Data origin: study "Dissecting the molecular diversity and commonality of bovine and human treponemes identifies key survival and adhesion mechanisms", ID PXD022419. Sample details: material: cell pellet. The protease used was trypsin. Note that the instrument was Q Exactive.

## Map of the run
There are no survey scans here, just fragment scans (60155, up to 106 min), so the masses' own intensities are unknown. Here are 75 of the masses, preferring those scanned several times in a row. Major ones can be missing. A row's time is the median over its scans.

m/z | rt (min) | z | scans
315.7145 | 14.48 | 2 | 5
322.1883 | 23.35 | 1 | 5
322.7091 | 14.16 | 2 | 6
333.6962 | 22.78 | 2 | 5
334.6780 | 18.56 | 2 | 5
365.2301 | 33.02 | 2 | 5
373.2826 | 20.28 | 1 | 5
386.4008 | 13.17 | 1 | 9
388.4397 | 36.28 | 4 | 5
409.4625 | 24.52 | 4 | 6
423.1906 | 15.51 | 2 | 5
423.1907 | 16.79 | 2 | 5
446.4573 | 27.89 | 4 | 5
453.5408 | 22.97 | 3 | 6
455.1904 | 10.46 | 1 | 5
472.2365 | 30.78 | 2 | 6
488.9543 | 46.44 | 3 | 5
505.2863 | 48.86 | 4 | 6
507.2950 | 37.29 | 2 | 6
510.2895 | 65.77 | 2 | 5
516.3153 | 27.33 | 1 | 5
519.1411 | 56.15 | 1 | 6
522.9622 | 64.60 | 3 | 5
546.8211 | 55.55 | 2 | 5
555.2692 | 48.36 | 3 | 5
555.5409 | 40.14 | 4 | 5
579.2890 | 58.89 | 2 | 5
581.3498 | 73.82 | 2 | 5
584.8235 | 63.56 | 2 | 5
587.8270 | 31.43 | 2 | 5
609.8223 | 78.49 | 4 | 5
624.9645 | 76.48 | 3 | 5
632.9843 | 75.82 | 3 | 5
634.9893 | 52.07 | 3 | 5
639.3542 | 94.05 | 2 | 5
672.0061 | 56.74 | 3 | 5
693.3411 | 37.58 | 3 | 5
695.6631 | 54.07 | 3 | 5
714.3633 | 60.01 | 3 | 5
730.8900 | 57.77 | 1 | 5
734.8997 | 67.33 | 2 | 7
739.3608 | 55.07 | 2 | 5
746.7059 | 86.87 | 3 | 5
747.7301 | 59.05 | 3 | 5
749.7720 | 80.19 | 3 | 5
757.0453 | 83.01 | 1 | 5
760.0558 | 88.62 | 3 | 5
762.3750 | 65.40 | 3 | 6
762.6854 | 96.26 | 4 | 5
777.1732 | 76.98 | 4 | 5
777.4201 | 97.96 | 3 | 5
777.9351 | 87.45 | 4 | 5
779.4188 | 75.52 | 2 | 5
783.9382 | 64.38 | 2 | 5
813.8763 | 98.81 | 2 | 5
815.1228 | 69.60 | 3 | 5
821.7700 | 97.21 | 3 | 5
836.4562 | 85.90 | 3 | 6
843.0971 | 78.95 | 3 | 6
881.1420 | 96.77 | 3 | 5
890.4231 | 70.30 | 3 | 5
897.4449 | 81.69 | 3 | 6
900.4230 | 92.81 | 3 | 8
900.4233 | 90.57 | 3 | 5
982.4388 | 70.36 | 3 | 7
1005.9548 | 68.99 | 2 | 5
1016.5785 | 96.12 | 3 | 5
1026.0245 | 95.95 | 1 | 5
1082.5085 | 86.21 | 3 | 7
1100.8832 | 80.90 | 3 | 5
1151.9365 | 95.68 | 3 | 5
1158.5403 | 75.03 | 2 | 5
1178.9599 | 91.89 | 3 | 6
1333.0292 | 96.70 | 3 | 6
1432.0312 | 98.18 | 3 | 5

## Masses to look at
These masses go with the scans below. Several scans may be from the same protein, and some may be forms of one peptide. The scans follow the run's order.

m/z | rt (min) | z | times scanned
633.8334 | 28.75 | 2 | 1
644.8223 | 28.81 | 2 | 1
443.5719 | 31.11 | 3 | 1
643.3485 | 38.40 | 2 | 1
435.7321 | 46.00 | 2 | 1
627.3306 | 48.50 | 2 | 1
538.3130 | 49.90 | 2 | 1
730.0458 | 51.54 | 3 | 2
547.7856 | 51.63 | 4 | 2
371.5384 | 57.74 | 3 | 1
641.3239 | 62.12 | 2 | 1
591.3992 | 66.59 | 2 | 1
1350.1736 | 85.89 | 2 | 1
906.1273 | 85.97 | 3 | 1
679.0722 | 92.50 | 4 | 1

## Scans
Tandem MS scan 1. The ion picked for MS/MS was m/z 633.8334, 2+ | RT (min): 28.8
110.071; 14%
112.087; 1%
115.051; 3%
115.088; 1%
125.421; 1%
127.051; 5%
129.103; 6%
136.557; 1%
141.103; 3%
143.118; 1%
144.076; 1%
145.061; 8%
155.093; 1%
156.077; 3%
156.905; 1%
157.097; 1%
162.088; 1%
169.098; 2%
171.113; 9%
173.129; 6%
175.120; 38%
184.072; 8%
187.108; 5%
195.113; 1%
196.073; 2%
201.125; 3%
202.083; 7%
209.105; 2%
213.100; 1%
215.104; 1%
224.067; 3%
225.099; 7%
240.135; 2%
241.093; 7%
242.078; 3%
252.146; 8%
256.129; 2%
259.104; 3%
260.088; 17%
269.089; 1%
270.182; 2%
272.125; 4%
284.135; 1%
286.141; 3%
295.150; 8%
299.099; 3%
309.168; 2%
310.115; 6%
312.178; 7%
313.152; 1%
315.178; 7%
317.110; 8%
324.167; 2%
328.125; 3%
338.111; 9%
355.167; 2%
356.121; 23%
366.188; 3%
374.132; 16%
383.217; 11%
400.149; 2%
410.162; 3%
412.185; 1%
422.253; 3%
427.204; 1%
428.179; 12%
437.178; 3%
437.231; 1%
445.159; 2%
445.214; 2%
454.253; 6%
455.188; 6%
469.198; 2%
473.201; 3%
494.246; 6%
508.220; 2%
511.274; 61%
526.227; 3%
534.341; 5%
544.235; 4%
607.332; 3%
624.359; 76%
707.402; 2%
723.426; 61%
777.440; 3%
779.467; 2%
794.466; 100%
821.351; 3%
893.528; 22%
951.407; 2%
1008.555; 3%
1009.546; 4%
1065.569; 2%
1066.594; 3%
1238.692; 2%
Candidate: GGSGDVAVLGAAHR (high)
From: Citrate-sodium symporter (FUT82_10120, A0A0B7H358, Treponema phagedenis)
What each peak is: 794.47: y8, 624.36: y6, 511.27: y5, 723.43: y7, 175.12: y1, 356.12: b5-H2O, 893.53: y9, 260.09: int(SGD), 374.13: b5, 110.07: Imm-H, 383.22: y3, 171.11: int(VA), 145.06: int(GS), 184.07: b3-H2O, 295.15: y2-NH3, 317.11: int(GSGD), 202.08: b3, 241.09: b4-H2O, 312.18: y2, 455.19: b6-H2O, 494.25: y5-NH3, 454.25: y4, 127.05: int(GS-H2O), 187.11: int(DV-CO), 544.24: b7, 272.13: int(GDV), 777.44: y8-NH3, 607.33: y6-NH3, 366.19: y3-NH3, 115.05: b2, 286.14: int(DVA), 1008.56: y10, 259.10: b4, 473.20: b6, 242.08: int(SGD-H2O), 526.23: b7-H2O, 209.11: int(AH), 270.18: int(VAV), 437.23: y4-NH3, 112.09: Imm-R-NH3, 215.10: int(DV), 143.12: int(VA-CO)

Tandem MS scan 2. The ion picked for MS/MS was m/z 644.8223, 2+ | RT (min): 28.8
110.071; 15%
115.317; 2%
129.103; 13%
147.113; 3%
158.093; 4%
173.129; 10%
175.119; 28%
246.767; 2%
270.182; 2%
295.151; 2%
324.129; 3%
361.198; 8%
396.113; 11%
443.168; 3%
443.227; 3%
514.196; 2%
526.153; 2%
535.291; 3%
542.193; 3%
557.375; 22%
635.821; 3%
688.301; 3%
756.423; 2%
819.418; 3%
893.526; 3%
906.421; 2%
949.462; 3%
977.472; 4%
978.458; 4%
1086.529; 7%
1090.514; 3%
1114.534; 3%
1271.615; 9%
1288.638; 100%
Candidate: GGSGDVAVLGAAHR plus a sodium ion in place of a proton (+21.982 Da), site not determined (very low)
From: Citrate-sodium symporter (FUT82_10120, A0A0B7H358, Treponema phagedenis), if the peptide is right
What each peak is: 1288.64: precursor, 175.12: y1, 110.07: Imm-H, 396.11: b5, 1086.53: a13, 158.09: y1-NH3, 977.47: b12, 893.53: y9, 635.82: precursor-H2O 2+, 1114.53: b13, 270.18: int(VAV), 906.42: b11, 295.15: y2-NH3

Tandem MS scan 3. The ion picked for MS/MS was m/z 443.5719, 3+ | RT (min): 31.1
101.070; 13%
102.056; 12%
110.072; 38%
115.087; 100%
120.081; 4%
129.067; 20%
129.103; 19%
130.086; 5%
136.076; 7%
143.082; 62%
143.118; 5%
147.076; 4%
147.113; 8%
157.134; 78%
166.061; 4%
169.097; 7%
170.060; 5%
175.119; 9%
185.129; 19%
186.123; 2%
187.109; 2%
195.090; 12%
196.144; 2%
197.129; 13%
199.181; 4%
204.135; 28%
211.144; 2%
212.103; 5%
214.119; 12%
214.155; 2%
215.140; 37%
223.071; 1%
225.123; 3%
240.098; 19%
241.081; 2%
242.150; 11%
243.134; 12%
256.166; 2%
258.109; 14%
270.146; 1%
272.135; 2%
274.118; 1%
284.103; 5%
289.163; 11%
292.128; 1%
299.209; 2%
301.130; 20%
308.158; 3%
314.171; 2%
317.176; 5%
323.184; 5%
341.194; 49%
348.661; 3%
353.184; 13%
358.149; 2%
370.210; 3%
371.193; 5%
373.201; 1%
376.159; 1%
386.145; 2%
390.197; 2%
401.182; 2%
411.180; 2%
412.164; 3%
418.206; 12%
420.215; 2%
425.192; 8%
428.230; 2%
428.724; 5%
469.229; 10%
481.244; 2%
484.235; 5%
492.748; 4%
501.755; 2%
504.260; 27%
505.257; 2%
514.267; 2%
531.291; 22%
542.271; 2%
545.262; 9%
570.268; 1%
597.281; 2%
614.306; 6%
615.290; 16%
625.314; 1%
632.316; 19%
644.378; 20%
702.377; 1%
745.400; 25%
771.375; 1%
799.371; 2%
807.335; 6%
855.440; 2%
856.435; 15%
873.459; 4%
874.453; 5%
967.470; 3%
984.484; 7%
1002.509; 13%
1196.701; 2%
Candidate: AAAIEQLQYHGK (high)
From: Signal recognition particle-docking protein FtsY (ftsY, A0A0B7GXF9, Treponema phagedenis)
What each peak is: 115.09: a2, 157.13: int(AI-CO), 143.08: b2, 341.19: y3, 110.07: Imm-H, 215.14: int(IE-CO), 204.14: y2, 504.26: y4, 745.40: y6, 301.13: int(YH), 185.13: int(AI), 129.10: y1-H2O, 240.10: int(EQ-H2O), 632.32: y5, 615.29: y5-NH3, 856.44: y7-NH3, 258.11: int(EQ), 101.07: Imm-Q, 1002.51: y8, 353.18: int(IEQ-H2O), 214.12: b3, 243.13: int(IE), 102.06: Imm-E, 195.09: int(HG), 242.15: int(QL), 147.11: y1, 136.08: Imm-Y, 984.48: y8-H2O, 371.19: int(IEQ), 130.09: y1-NH3, 323.18: y3-H2O, 428.72: y7-NH3 2+, 492.75: y8-H2O 2+, 873.46: y7, 225.12: int(IE-H2O), 370.21: int(QLQ), 186.12: a3, 256.17: int(AAI), 542.27: int(LQYH), 314.17: int(AIE), 214.16: int(QL-CO), 358.15: int(YHG), 187.11: y2-NH3, 501.76: y8 2+, 292.13: int(QY), 373.20: y6 2+

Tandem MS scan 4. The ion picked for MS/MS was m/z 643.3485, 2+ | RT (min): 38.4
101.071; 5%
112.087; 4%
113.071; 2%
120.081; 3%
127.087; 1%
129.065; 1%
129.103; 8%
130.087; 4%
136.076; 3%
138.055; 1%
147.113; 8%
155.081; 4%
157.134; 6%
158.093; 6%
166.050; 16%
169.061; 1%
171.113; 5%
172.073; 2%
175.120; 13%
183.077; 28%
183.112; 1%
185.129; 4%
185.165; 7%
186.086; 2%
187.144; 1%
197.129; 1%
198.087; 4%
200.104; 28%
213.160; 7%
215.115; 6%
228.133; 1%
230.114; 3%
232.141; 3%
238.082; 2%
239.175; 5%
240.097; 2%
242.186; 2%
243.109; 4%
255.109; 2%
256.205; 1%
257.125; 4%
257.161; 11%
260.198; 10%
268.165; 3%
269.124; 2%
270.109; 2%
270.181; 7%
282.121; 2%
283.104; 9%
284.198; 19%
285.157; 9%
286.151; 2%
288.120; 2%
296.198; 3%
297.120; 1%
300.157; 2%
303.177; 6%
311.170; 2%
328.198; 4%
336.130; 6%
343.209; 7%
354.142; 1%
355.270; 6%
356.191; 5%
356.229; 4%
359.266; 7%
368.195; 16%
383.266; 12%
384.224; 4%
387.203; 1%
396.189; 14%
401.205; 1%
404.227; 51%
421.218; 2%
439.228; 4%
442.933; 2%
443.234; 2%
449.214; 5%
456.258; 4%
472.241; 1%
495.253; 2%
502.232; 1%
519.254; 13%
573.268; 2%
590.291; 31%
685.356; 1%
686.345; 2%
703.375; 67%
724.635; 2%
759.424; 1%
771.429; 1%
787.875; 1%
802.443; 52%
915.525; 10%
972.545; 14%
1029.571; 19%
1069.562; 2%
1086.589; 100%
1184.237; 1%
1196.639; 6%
Candidate: AQGGGLVLADTAGR (high)
From: Signal recognition particle-docking protein FtsY (ftsY, A0A0B7GXF9, Treponema phagedenis)
What each peak is: 1086.59: y12, 703.38: y7, 802.44: y8, 404.23: y4, 590.29: y6, 183.08: b2-NH3, 200.10: b2, 1029.57: y11, 284.20: int(VLA), 972.55: y10, 519.25: y5, 175.12: y1, 383.27: int(GLVL), 915.53: y9, 285.16: int(GGGL), 270.18: int(GLV), 213.16: int(LV), 185.17: int(LV-CO), 158.09: y1-NH3, 215.12: y2-NH3, 157.13: int(LA-CO), 1196.64: y13-H2O, 303.18: y3, 101.07: Imm-Q, 171.11: int(GL), 185.13: int(LA), 243.11: int(QGG), 257.13: b3, 112.09: Imm-R-NH3, 230.11: int(TAG), 232.14: y2, 286.15: y3-NH3, 270.11: int(ADT-H2O), 186.09: int(QG), 1069.56: y12-NH3, 240.10: b3-NH3, 172.07: int(GGG), 288.12: int(ADT), 686.35: y7-NH3, 573.27: y6-NH3, 300.16: int(LAD), 297.12: b4-NH3, 354.14: b5-NH3, 129.07: int(AG), 502.23: y5-NH3, 387.20: y4-NH3, 228.13: int(GGL), 401.21: int(LADT)

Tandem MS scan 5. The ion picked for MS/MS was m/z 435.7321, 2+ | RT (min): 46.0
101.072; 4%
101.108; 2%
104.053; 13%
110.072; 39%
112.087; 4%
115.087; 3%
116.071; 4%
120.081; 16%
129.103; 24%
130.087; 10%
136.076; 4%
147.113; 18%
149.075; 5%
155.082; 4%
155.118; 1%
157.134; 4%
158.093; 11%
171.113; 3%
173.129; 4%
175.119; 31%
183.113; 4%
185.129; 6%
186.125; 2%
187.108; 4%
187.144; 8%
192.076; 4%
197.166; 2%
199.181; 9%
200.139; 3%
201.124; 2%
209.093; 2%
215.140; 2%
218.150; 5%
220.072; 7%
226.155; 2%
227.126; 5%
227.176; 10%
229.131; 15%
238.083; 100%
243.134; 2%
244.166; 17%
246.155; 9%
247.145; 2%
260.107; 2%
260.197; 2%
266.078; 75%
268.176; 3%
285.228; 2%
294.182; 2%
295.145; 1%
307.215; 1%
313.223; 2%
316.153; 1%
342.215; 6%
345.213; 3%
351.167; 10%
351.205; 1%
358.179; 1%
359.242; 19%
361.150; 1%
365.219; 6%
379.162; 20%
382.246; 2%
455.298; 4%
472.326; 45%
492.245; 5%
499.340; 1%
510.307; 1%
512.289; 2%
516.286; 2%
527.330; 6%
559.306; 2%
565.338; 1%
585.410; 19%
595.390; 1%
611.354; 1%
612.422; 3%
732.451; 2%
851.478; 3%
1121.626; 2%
Candidate: MQVFFAK (fairly high)
From: Citrate-sodium symporter (FUT82_10120, A0A0B7H358, Treponema phagedenis)
What each peak is: 129.10: y1-H2O, 147.11: y1, 120.08: Imm-F, 104.05: Imm-M, 130.09: y1-NH3, 365.22: y3, 218.15: y2, 101.07: Imm-Q, 200.14: y2-H2O, 260.11: b2, 201.12: y2-NH3, 512.29: y4, 101.11: Imm-K, 611.35: y5

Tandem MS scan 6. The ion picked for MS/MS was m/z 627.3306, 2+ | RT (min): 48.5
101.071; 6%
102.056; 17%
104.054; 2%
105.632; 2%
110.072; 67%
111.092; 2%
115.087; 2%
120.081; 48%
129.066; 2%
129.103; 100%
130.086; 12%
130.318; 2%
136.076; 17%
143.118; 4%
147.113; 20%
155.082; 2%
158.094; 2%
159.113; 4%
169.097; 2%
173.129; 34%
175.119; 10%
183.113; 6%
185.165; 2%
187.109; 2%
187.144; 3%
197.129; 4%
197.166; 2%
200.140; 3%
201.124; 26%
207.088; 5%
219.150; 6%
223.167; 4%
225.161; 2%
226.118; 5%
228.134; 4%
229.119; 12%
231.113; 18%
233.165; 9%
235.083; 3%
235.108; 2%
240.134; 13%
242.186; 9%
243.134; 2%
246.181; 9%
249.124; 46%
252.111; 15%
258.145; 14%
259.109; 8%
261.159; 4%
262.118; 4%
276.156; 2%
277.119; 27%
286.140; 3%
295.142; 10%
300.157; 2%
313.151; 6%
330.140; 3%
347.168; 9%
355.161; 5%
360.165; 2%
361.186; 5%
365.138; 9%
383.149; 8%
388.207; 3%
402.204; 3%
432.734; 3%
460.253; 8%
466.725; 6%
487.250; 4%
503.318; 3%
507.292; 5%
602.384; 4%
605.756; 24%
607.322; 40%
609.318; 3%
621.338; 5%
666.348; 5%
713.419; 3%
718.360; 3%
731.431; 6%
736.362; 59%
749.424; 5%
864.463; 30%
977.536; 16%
Candidate: EFIKEFIGRD (high)
From: Signal recognition particle-docking protein FtsY (ftsY, A0A0B7GXF9, Treponema phagedenis)
What each peak is: 736.36: y6, 120.08: Imm-F, 249.12: a2, 607.32: y5, 864.46: y7, 277.12: b2, 102.06: a1, 977.54: y8, 347.17: y3, 259.11: b2-H2O, 460.25: y4, 432.73: y7 2+, 718.36: y6-H2O, 330.14: y3-NH3

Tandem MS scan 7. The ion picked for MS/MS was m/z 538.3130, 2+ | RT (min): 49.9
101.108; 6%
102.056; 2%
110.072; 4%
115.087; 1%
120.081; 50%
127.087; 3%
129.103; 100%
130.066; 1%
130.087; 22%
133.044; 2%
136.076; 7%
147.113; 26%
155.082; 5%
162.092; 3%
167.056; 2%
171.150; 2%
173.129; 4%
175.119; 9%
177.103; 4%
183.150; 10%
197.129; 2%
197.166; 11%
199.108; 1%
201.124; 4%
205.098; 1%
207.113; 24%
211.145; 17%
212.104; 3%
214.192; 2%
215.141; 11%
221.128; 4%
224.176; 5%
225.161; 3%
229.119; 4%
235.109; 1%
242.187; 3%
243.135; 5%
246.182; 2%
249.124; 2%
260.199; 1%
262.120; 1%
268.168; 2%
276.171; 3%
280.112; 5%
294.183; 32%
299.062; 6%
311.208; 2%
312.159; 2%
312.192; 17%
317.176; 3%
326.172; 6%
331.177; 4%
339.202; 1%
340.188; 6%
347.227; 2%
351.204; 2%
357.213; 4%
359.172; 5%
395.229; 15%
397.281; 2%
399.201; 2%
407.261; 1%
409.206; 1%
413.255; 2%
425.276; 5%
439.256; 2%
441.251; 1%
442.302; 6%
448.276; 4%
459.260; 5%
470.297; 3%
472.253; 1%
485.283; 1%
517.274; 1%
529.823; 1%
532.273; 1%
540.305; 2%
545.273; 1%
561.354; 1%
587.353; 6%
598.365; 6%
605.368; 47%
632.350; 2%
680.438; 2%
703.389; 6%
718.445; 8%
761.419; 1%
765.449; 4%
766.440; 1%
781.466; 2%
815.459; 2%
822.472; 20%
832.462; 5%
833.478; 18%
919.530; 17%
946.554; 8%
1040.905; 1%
Candidate: GVPGGFITSIK (high)
From: Citrate-sodium symporter (FUT82_10120, A0A0B7H358, Treponema phagedenis)
What each peak is: 129.10: a2, 120.08: Imm-F, 147.11: y1, 130.09: y1-NH3, 822.47: y8, 919.53: y9, 101.11: Imm-K, 359.17: int(PGGF), 765.45: y7, 448.28: y4, 212.10: int(PGG), 347.23: y3, 260.20: y2, 561.35: y5, 262.12: int(GGF), 472.25: int(PGGFI)
Likely interfering peptide: KLDIPLTFK, charge 2, m/z 537.83; its peaks: 242.19: b2, 294.18: y2, 357.21: b3, 395.23: y3, 470.30: b4, 605.37: y5, 680.44: b6, 718.45: y6, 833.48: y7

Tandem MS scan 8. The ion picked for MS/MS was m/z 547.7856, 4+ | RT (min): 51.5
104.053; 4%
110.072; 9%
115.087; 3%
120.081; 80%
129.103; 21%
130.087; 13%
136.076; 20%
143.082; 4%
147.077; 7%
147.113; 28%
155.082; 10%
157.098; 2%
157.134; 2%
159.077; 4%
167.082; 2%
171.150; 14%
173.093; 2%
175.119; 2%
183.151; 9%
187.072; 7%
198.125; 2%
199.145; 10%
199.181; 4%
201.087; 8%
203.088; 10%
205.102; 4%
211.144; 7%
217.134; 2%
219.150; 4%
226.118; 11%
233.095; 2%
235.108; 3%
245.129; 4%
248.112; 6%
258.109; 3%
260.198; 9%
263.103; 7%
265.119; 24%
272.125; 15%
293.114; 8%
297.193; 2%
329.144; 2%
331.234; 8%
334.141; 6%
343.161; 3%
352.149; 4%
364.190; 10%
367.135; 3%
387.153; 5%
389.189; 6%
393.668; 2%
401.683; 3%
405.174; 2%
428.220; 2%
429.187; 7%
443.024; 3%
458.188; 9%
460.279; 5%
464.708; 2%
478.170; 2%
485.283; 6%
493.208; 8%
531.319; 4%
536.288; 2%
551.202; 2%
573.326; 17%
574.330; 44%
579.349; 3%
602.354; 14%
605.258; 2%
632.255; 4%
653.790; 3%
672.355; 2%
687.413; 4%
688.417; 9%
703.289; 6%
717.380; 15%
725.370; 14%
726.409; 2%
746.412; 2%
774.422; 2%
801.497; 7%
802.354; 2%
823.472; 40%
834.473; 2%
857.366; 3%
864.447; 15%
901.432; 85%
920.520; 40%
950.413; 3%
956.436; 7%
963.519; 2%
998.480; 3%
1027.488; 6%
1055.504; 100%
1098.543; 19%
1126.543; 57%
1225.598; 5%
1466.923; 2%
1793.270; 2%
Candidate: VVAHQHGGDPGAVVFDAAEAIK (high)
From: Signal recognition particle-docking protein FtsY (ftsY, A0A0B7GXF9, Treponema phagedenis)
What each peak is: 1055.50: b11, 901.43: b9, 120.08: Imm-F, 1126.54: b12, 147.11: y1, 129.10: y1-H2O, 1098.54: a12, 272.13: int(AAE), 717.38: y7, 864.45: y8, 602.35: y6, 171.15: a2, 130.09: y1-NH3, 226.12: int(PGA), 155.08: int(PG), 199.15: b2, 260.20: y2, 110.07: Imm-H, 331.23: y3, 201.09: int(AE), 263.10: int(FD), 187.07: int(DA), 334.14: int(FDA), 387.15: int(DAAE), 460.28: y4, 1225.60: b13, 159.08: int(DA-CO), 531.32: y5, 143.08: int(AA), 258.11: int(DAA), 343.16: int(AAEA), 998.48: b10, 367.14: int(HGGD), 115.09: int(AA-CO), 235.11: int(FD-CO), 173.09: int(AE-CO), 672.36: b6, 963.52: y9

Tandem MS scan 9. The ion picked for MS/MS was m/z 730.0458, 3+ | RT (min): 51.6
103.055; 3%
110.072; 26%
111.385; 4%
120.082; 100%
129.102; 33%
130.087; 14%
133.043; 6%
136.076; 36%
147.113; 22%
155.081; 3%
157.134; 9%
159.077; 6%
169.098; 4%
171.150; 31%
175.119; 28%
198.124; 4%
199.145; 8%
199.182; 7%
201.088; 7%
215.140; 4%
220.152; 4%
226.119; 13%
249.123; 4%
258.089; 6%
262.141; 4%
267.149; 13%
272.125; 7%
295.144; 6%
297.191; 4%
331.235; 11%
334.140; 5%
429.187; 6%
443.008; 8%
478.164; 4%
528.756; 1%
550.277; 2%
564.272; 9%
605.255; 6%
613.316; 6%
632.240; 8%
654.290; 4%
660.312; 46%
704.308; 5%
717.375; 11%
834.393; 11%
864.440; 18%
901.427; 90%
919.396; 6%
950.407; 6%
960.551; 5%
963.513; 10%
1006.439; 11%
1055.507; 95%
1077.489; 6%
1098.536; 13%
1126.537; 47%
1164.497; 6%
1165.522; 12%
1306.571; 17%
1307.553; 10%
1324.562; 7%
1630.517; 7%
The same neutral mass as scan 8, in a different charge state and at about the same time. Shared peaks include scan 8's b9, b11, b12, y1, y3, y7, y8 and y9.
Candidate: VVAHQHGGDPGAVVFDAAEAIK (fairly high)
From: Signal recognition particle-docking protein FtsY (ftsY, A0A0B7GXF9, Treponema phagedenis)
What each peak is: 120.08: Imm-F, 1055.51: b11, 901.43: b9, 1126.54: b12, 129.10: y1-H2O, 171.15: a2, 110.07: Imm-H, 147.11: y1, 864.44: y8, 130.09: y1-NH3, 226.12: int(PGA), 331.24: y3, 717.38: y7, 963.51: y9, 199.15: b2, 272.13: int(AAE), 201.09: int(AE), 613.32: b13 2+, 334.14: int(FDA), 155.08: int(PG)

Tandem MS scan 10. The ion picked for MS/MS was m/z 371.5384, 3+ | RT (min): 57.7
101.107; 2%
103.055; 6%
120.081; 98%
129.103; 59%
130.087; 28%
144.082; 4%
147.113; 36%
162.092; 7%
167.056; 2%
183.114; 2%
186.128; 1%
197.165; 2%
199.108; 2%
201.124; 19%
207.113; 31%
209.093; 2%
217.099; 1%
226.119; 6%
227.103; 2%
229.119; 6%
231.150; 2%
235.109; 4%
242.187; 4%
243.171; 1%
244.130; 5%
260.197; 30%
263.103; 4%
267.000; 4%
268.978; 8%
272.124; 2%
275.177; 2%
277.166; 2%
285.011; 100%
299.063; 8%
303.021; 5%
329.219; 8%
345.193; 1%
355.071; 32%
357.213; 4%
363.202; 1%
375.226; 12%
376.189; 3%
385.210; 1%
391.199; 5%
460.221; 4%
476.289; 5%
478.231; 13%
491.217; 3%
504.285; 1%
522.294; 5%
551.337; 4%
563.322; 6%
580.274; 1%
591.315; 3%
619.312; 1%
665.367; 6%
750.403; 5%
Candidate: SFKDLFDLK (high)
From: Citrate-sodium symporter (FUT82_10120, A0A0B7H358, Treponema phagedenis)
What each peak is: 120.08: Imm-F, 129.10: y1-H2O, 147.11: y1, 207.11: a2, 260.20: y2, 130.09: y1-NH3, 201.12: int(DL-CO), 478.23: b4, 375.23: y3, 563.32: a5, 229.12: int(DL), 244.13: int(KD), 750.40: y6, 391.20: int(FKD), 522.29: y4, 242.19: y2-H2O, 263.10: int(FD), 235.11: b2, 460.22: b4-H2O, 357.21: y3-H2O, 376.19: int(DLF), 591.32: b5, 491.22: int(DLFD), 101.11: Imm-K, 217.10: b2-H2O, 504.29: y4-H2O, 243.17: y2-NH3, 363.20: b3, 345.19: b3-H2O

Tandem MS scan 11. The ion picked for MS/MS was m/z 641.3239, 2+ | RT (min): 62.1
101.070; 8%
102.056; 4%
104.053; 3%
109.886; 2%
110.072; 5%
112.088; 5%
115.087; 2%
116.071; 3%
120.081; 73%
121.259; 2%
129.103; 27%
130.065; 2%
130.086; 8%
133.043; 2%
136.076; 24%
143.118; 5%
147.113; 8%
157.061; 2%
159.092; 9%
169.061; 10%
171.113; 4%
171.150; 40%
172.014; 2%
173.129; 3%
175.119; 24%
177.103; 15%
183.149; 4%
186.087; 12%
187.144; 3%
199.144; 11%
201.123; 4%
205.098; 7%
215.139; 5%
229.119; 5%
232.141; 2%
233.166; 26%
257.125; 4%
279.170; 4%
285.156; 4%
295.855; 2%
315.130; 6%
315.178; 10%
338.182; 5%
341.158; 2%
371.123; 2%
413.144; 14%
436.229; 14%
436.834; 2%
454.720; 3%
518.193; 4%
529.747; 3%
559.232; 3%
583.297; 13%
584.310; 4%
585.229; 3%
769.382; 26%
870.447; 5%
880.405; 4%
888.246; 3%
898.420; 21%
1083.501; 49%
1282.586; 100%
Candidate: VVGQEWFGFGR (high)
From: ATP-dependent DNA helicase RecG (recG, A0A0B7GWH0, Treponema phagedenis)
What each peak is: 120.08: Imm-F, 1083.50: y9, 171.15: a2, 769.38: y6, 175.12: y1, 898.42: y7, 177.10: int(FG-CO), 436.23: y4, 583.30: y5, 186.09: int(GQ), 199.14: b2, 159.09: Imm-W, 101.07: Imm-Q, 205.10: int(FG), 315.13: int(GQE), 112.09: Imm-R-NH3, 880.41: y7-H2O, 285.16: int(VGQ), 102.06: Imm-E, 232.14: y2

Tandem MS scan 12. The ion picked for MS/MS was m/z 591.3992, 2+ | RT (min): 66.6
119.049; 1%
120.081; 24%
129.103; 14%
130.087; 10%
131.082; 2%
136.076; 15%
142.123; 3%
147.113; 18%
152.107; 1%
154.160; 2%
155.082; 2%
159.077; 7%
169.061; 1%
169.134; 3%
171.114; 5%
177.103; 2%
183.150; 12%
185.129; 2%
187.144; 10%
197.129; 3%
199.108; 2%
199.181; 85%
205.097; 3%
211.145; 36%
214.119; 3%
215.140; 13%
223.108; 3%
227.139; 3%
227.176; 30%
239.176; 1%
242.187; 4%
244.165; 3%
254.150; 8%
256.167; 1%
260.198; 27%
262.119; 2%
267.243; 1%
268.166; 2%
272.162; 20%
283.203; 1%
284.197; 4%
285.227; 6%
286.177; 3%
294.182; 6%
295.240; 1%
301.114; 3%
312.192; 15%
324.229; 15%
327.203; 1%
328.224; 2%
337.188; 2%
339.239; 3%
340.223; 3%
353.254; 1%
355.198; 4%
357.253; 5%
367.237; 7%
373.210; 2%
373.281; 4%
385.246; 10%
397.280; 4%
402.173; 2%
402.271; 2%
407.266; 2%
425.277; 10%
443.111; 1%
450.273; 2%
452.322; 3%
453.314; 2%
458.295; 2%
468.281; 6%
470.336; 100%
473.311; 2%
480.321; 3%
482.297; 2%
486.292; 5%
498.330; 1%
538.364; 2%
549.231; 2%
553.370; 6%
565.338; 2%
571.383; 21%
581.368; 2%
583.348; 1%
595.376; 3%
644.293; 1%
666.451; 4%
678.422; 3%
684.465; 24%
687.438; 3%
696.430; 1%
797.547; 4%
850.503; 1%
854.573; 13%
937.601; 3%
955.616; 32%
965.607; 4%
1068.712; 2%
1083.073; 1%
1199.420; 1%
Candidate: ILTGILTPLIK (high)
From: Signal recognition particle-docking protein FtsY (ftsY, A0A0B7GXF9, Treponema phagedenis)
What each peak is: 470.34: y4, 199.18: a2, 211.15: int(PL), 955.62: y9, 227.18: b2, 260.20: y2, 684.47: y6, 571.38: y5, 272.16: int(LTG), 147.11: y1, 324.23: int(PLI), 312.19: int(LTP), 129.10: y1-H2O, 854.57: y8, 215.14: int(LT), 183.15: int(PL-CO), 130.09: y1-NH3, 385.25: b4, 425.28: int(ILTP), 187.14: int(LT-CO), 254.15: int(LTG-H2O), 367.24: b4-H2O, 159.08: int(TG), 553.37: y5-H2O, 294.18: int(LTP-H2O), 357.25: a4, 171.11: int(GI), 242.19: y2-H2O, 284.20: int(GIL), 373.28: y3, 797.55: y7, 666.45: y6-H2O, 452.32: y4-H2O, 197.13: int(LT-H2O), 480.32: b5-H2O, 1068.71: y10, 131.08: int(TG-CO), 199.11: int(TP), 328.22: b3, 498.33: b5
Likely interfering peptide: FGGADTLATSYTLAAALK, charge 3, m/z 590.98; its peaks: 205.10: b2, 262.12: b3, 402.27: y4, 473.31: y5, 549.23: b6, 687.44: y7, 850.50: y8

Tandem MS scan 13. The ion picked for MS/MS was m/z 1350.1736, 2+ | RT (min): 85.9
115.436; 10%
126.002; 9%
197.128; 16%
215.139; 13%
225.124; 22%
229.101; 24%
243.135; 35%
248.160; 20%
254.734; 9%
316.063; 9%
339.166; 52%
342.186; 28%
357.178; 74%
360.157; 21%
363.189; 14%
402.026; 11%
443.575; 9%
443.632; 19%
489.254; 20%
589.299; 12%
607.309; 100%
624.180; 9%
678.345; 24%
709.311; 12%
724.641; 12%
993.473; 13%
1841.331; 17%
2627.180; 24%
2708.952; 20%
Candidate: ELNIPMLFIGTGEQYSDIAPFDTK (fairly high)
From: Signal recognition particle-docking protein FtsY (ftsY, A0A0B7GXF9, Treponema phagedenis)
What each peak is: 607.31: y5, 357.18: b3, 339.17: b3-H2O, 243.14: b2, 342.19: int(IPM), 229.10: int(PM), 678.35: y6, 225.12: b2-H2O, 360.16: int(PFD), 489.25: int(PMLF), 248.16: y2, 363.19: y3, 993.47: y9, 215.14: a2, 589.30: y5-H2O

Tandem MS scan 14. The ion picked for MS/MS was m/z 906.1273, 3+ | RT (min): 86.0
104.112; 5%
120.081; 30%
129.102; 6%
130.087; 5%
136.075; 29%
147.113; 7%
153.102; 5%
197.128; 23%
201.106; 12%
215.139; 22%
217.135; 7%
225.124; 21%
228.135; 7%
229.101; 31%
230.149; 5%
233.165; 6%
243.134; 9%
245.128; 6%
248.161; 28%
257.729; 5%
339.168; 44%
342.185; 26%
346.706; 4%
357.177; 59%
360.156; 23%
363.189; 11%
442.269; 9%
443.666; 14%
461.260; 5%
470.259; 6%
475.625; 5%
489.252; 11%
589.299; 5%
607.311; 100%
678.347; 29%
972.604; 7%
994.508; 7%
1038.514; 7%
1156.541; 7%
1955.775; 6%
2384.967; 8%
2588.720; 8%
Candidate: ELNIPM(ox)LFIGTGEQYSDIAPFDTK via the M+1 peak (fairly high)
From: Signal recognition particle-docking protein FtsY (ftsY, A0A0B7GXF9, Treponema phagedenis)
What each peak is: 607.31: y5, 357.18: b3, 339.17: b3-H2O, 120.08: Imm-F, 678.35: y6, 136.08: Imm-Y, 248.16: y2, 360.16: int(PFD), 215.14: a2, 225.12: b2-H2O, 363.19: y3, 442.27: a4, 243.13: b2, 217.14: int(PF-CO), 1156.54: y10, 147.11: y1, 228.14: int(LN), 245.13: int(PF), 129.10: y1-H2O, 470.26: b4, 589.30: y5-H2O, 230.15: y2-H2O, 130.09: y1-NH3

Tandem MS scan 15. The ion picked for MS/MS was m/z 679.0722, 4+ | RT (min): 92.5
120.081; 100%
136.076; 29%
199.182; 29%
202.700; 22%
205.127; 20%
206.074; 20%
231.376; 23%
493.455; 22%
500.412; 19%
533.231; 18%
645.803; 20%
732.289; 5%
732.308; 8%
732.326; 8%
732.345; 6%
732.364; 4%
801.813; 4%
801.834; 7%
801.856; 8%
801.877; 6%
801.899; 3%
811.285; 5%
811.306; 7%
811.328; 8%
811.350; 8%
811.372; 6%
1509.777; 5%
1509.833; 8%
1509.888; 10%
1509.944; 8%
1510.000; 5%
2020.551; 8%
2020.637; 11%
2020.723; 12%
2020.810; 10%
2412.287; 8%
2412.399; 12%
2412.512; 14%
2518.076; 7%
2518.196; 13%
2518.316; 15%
Candidate: no reliable match

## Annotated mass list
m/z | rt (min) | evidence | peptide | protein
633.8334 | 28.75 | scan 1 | GGSGDVAVLGAAHR | Citrate-sodium symporter (A0A0B7H358)
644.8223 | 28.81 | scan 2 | GGSGDVAVLGAAHR + a sodium ion in place of a proton (+21.982 Da) (site open) (only a guess) | Citrate-sodium symporter (A0A0B7H358), if the peptide is right
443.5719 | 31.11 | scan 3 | AAAIEQLQYHGK | ftsY
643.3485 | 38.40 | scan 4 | AQGGGLVLADTAGR | ftsY
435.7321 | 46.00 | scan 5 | MQVFFAK | Citrate-sodium symporter (A0A0B7H358)
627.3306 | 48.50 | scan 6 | EFIKEFIGRD | ftsY
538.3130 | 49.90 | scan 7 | GVPGGFITSIK | Citrate-sodium symporter (A0A0B7H358)
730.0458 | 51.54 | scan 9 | VVAHQHGGDPGAVVFDAAEAIK | ftsY
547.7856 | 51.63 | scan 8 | VVAHQHGGDPGAVVFDAAEAIK | ftsY
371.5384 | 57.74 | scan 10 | SFKDLFDLK | Citrate-sodium symporter (A0A0B7H358)
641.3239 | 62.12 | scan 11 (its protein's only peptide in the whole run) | VVGQEWFGFGR | recG (rests on one peptide)
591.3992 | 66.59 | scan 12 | ILTGILTPLIK | ftsY
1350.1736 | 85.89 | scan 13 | ELNIPMLFIGTGEQYSDIAPFDTK | ftsY
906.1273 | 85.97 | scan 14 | ELNIPM(ox)LFIGTGEQYSDIAPFDTK via the M+1 peak | ftsY
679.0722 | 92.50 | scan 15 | unassigned | -

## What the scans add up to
- Scans 1, 5, 7 and 10: 4 peptides of Citrate-sodium symporter (FUT82_10120, A0A0B7H358, Treponema phagedenis). These scans cover residues 5-13, 42-52, 342-348 and 416-429 of its 459 residues. Scan 2 may belong here too.
- Scans 3, 4, 6, 8, 9, 12, 13 and 14: 6 peptides of Signal recognition particle-docking protein FtsY (ftsY, A0A0B7GXF9, Treponema phagedenis). These scans cover residues 67-77, 130-141, 147-182 and 259-292 of its 292 residues.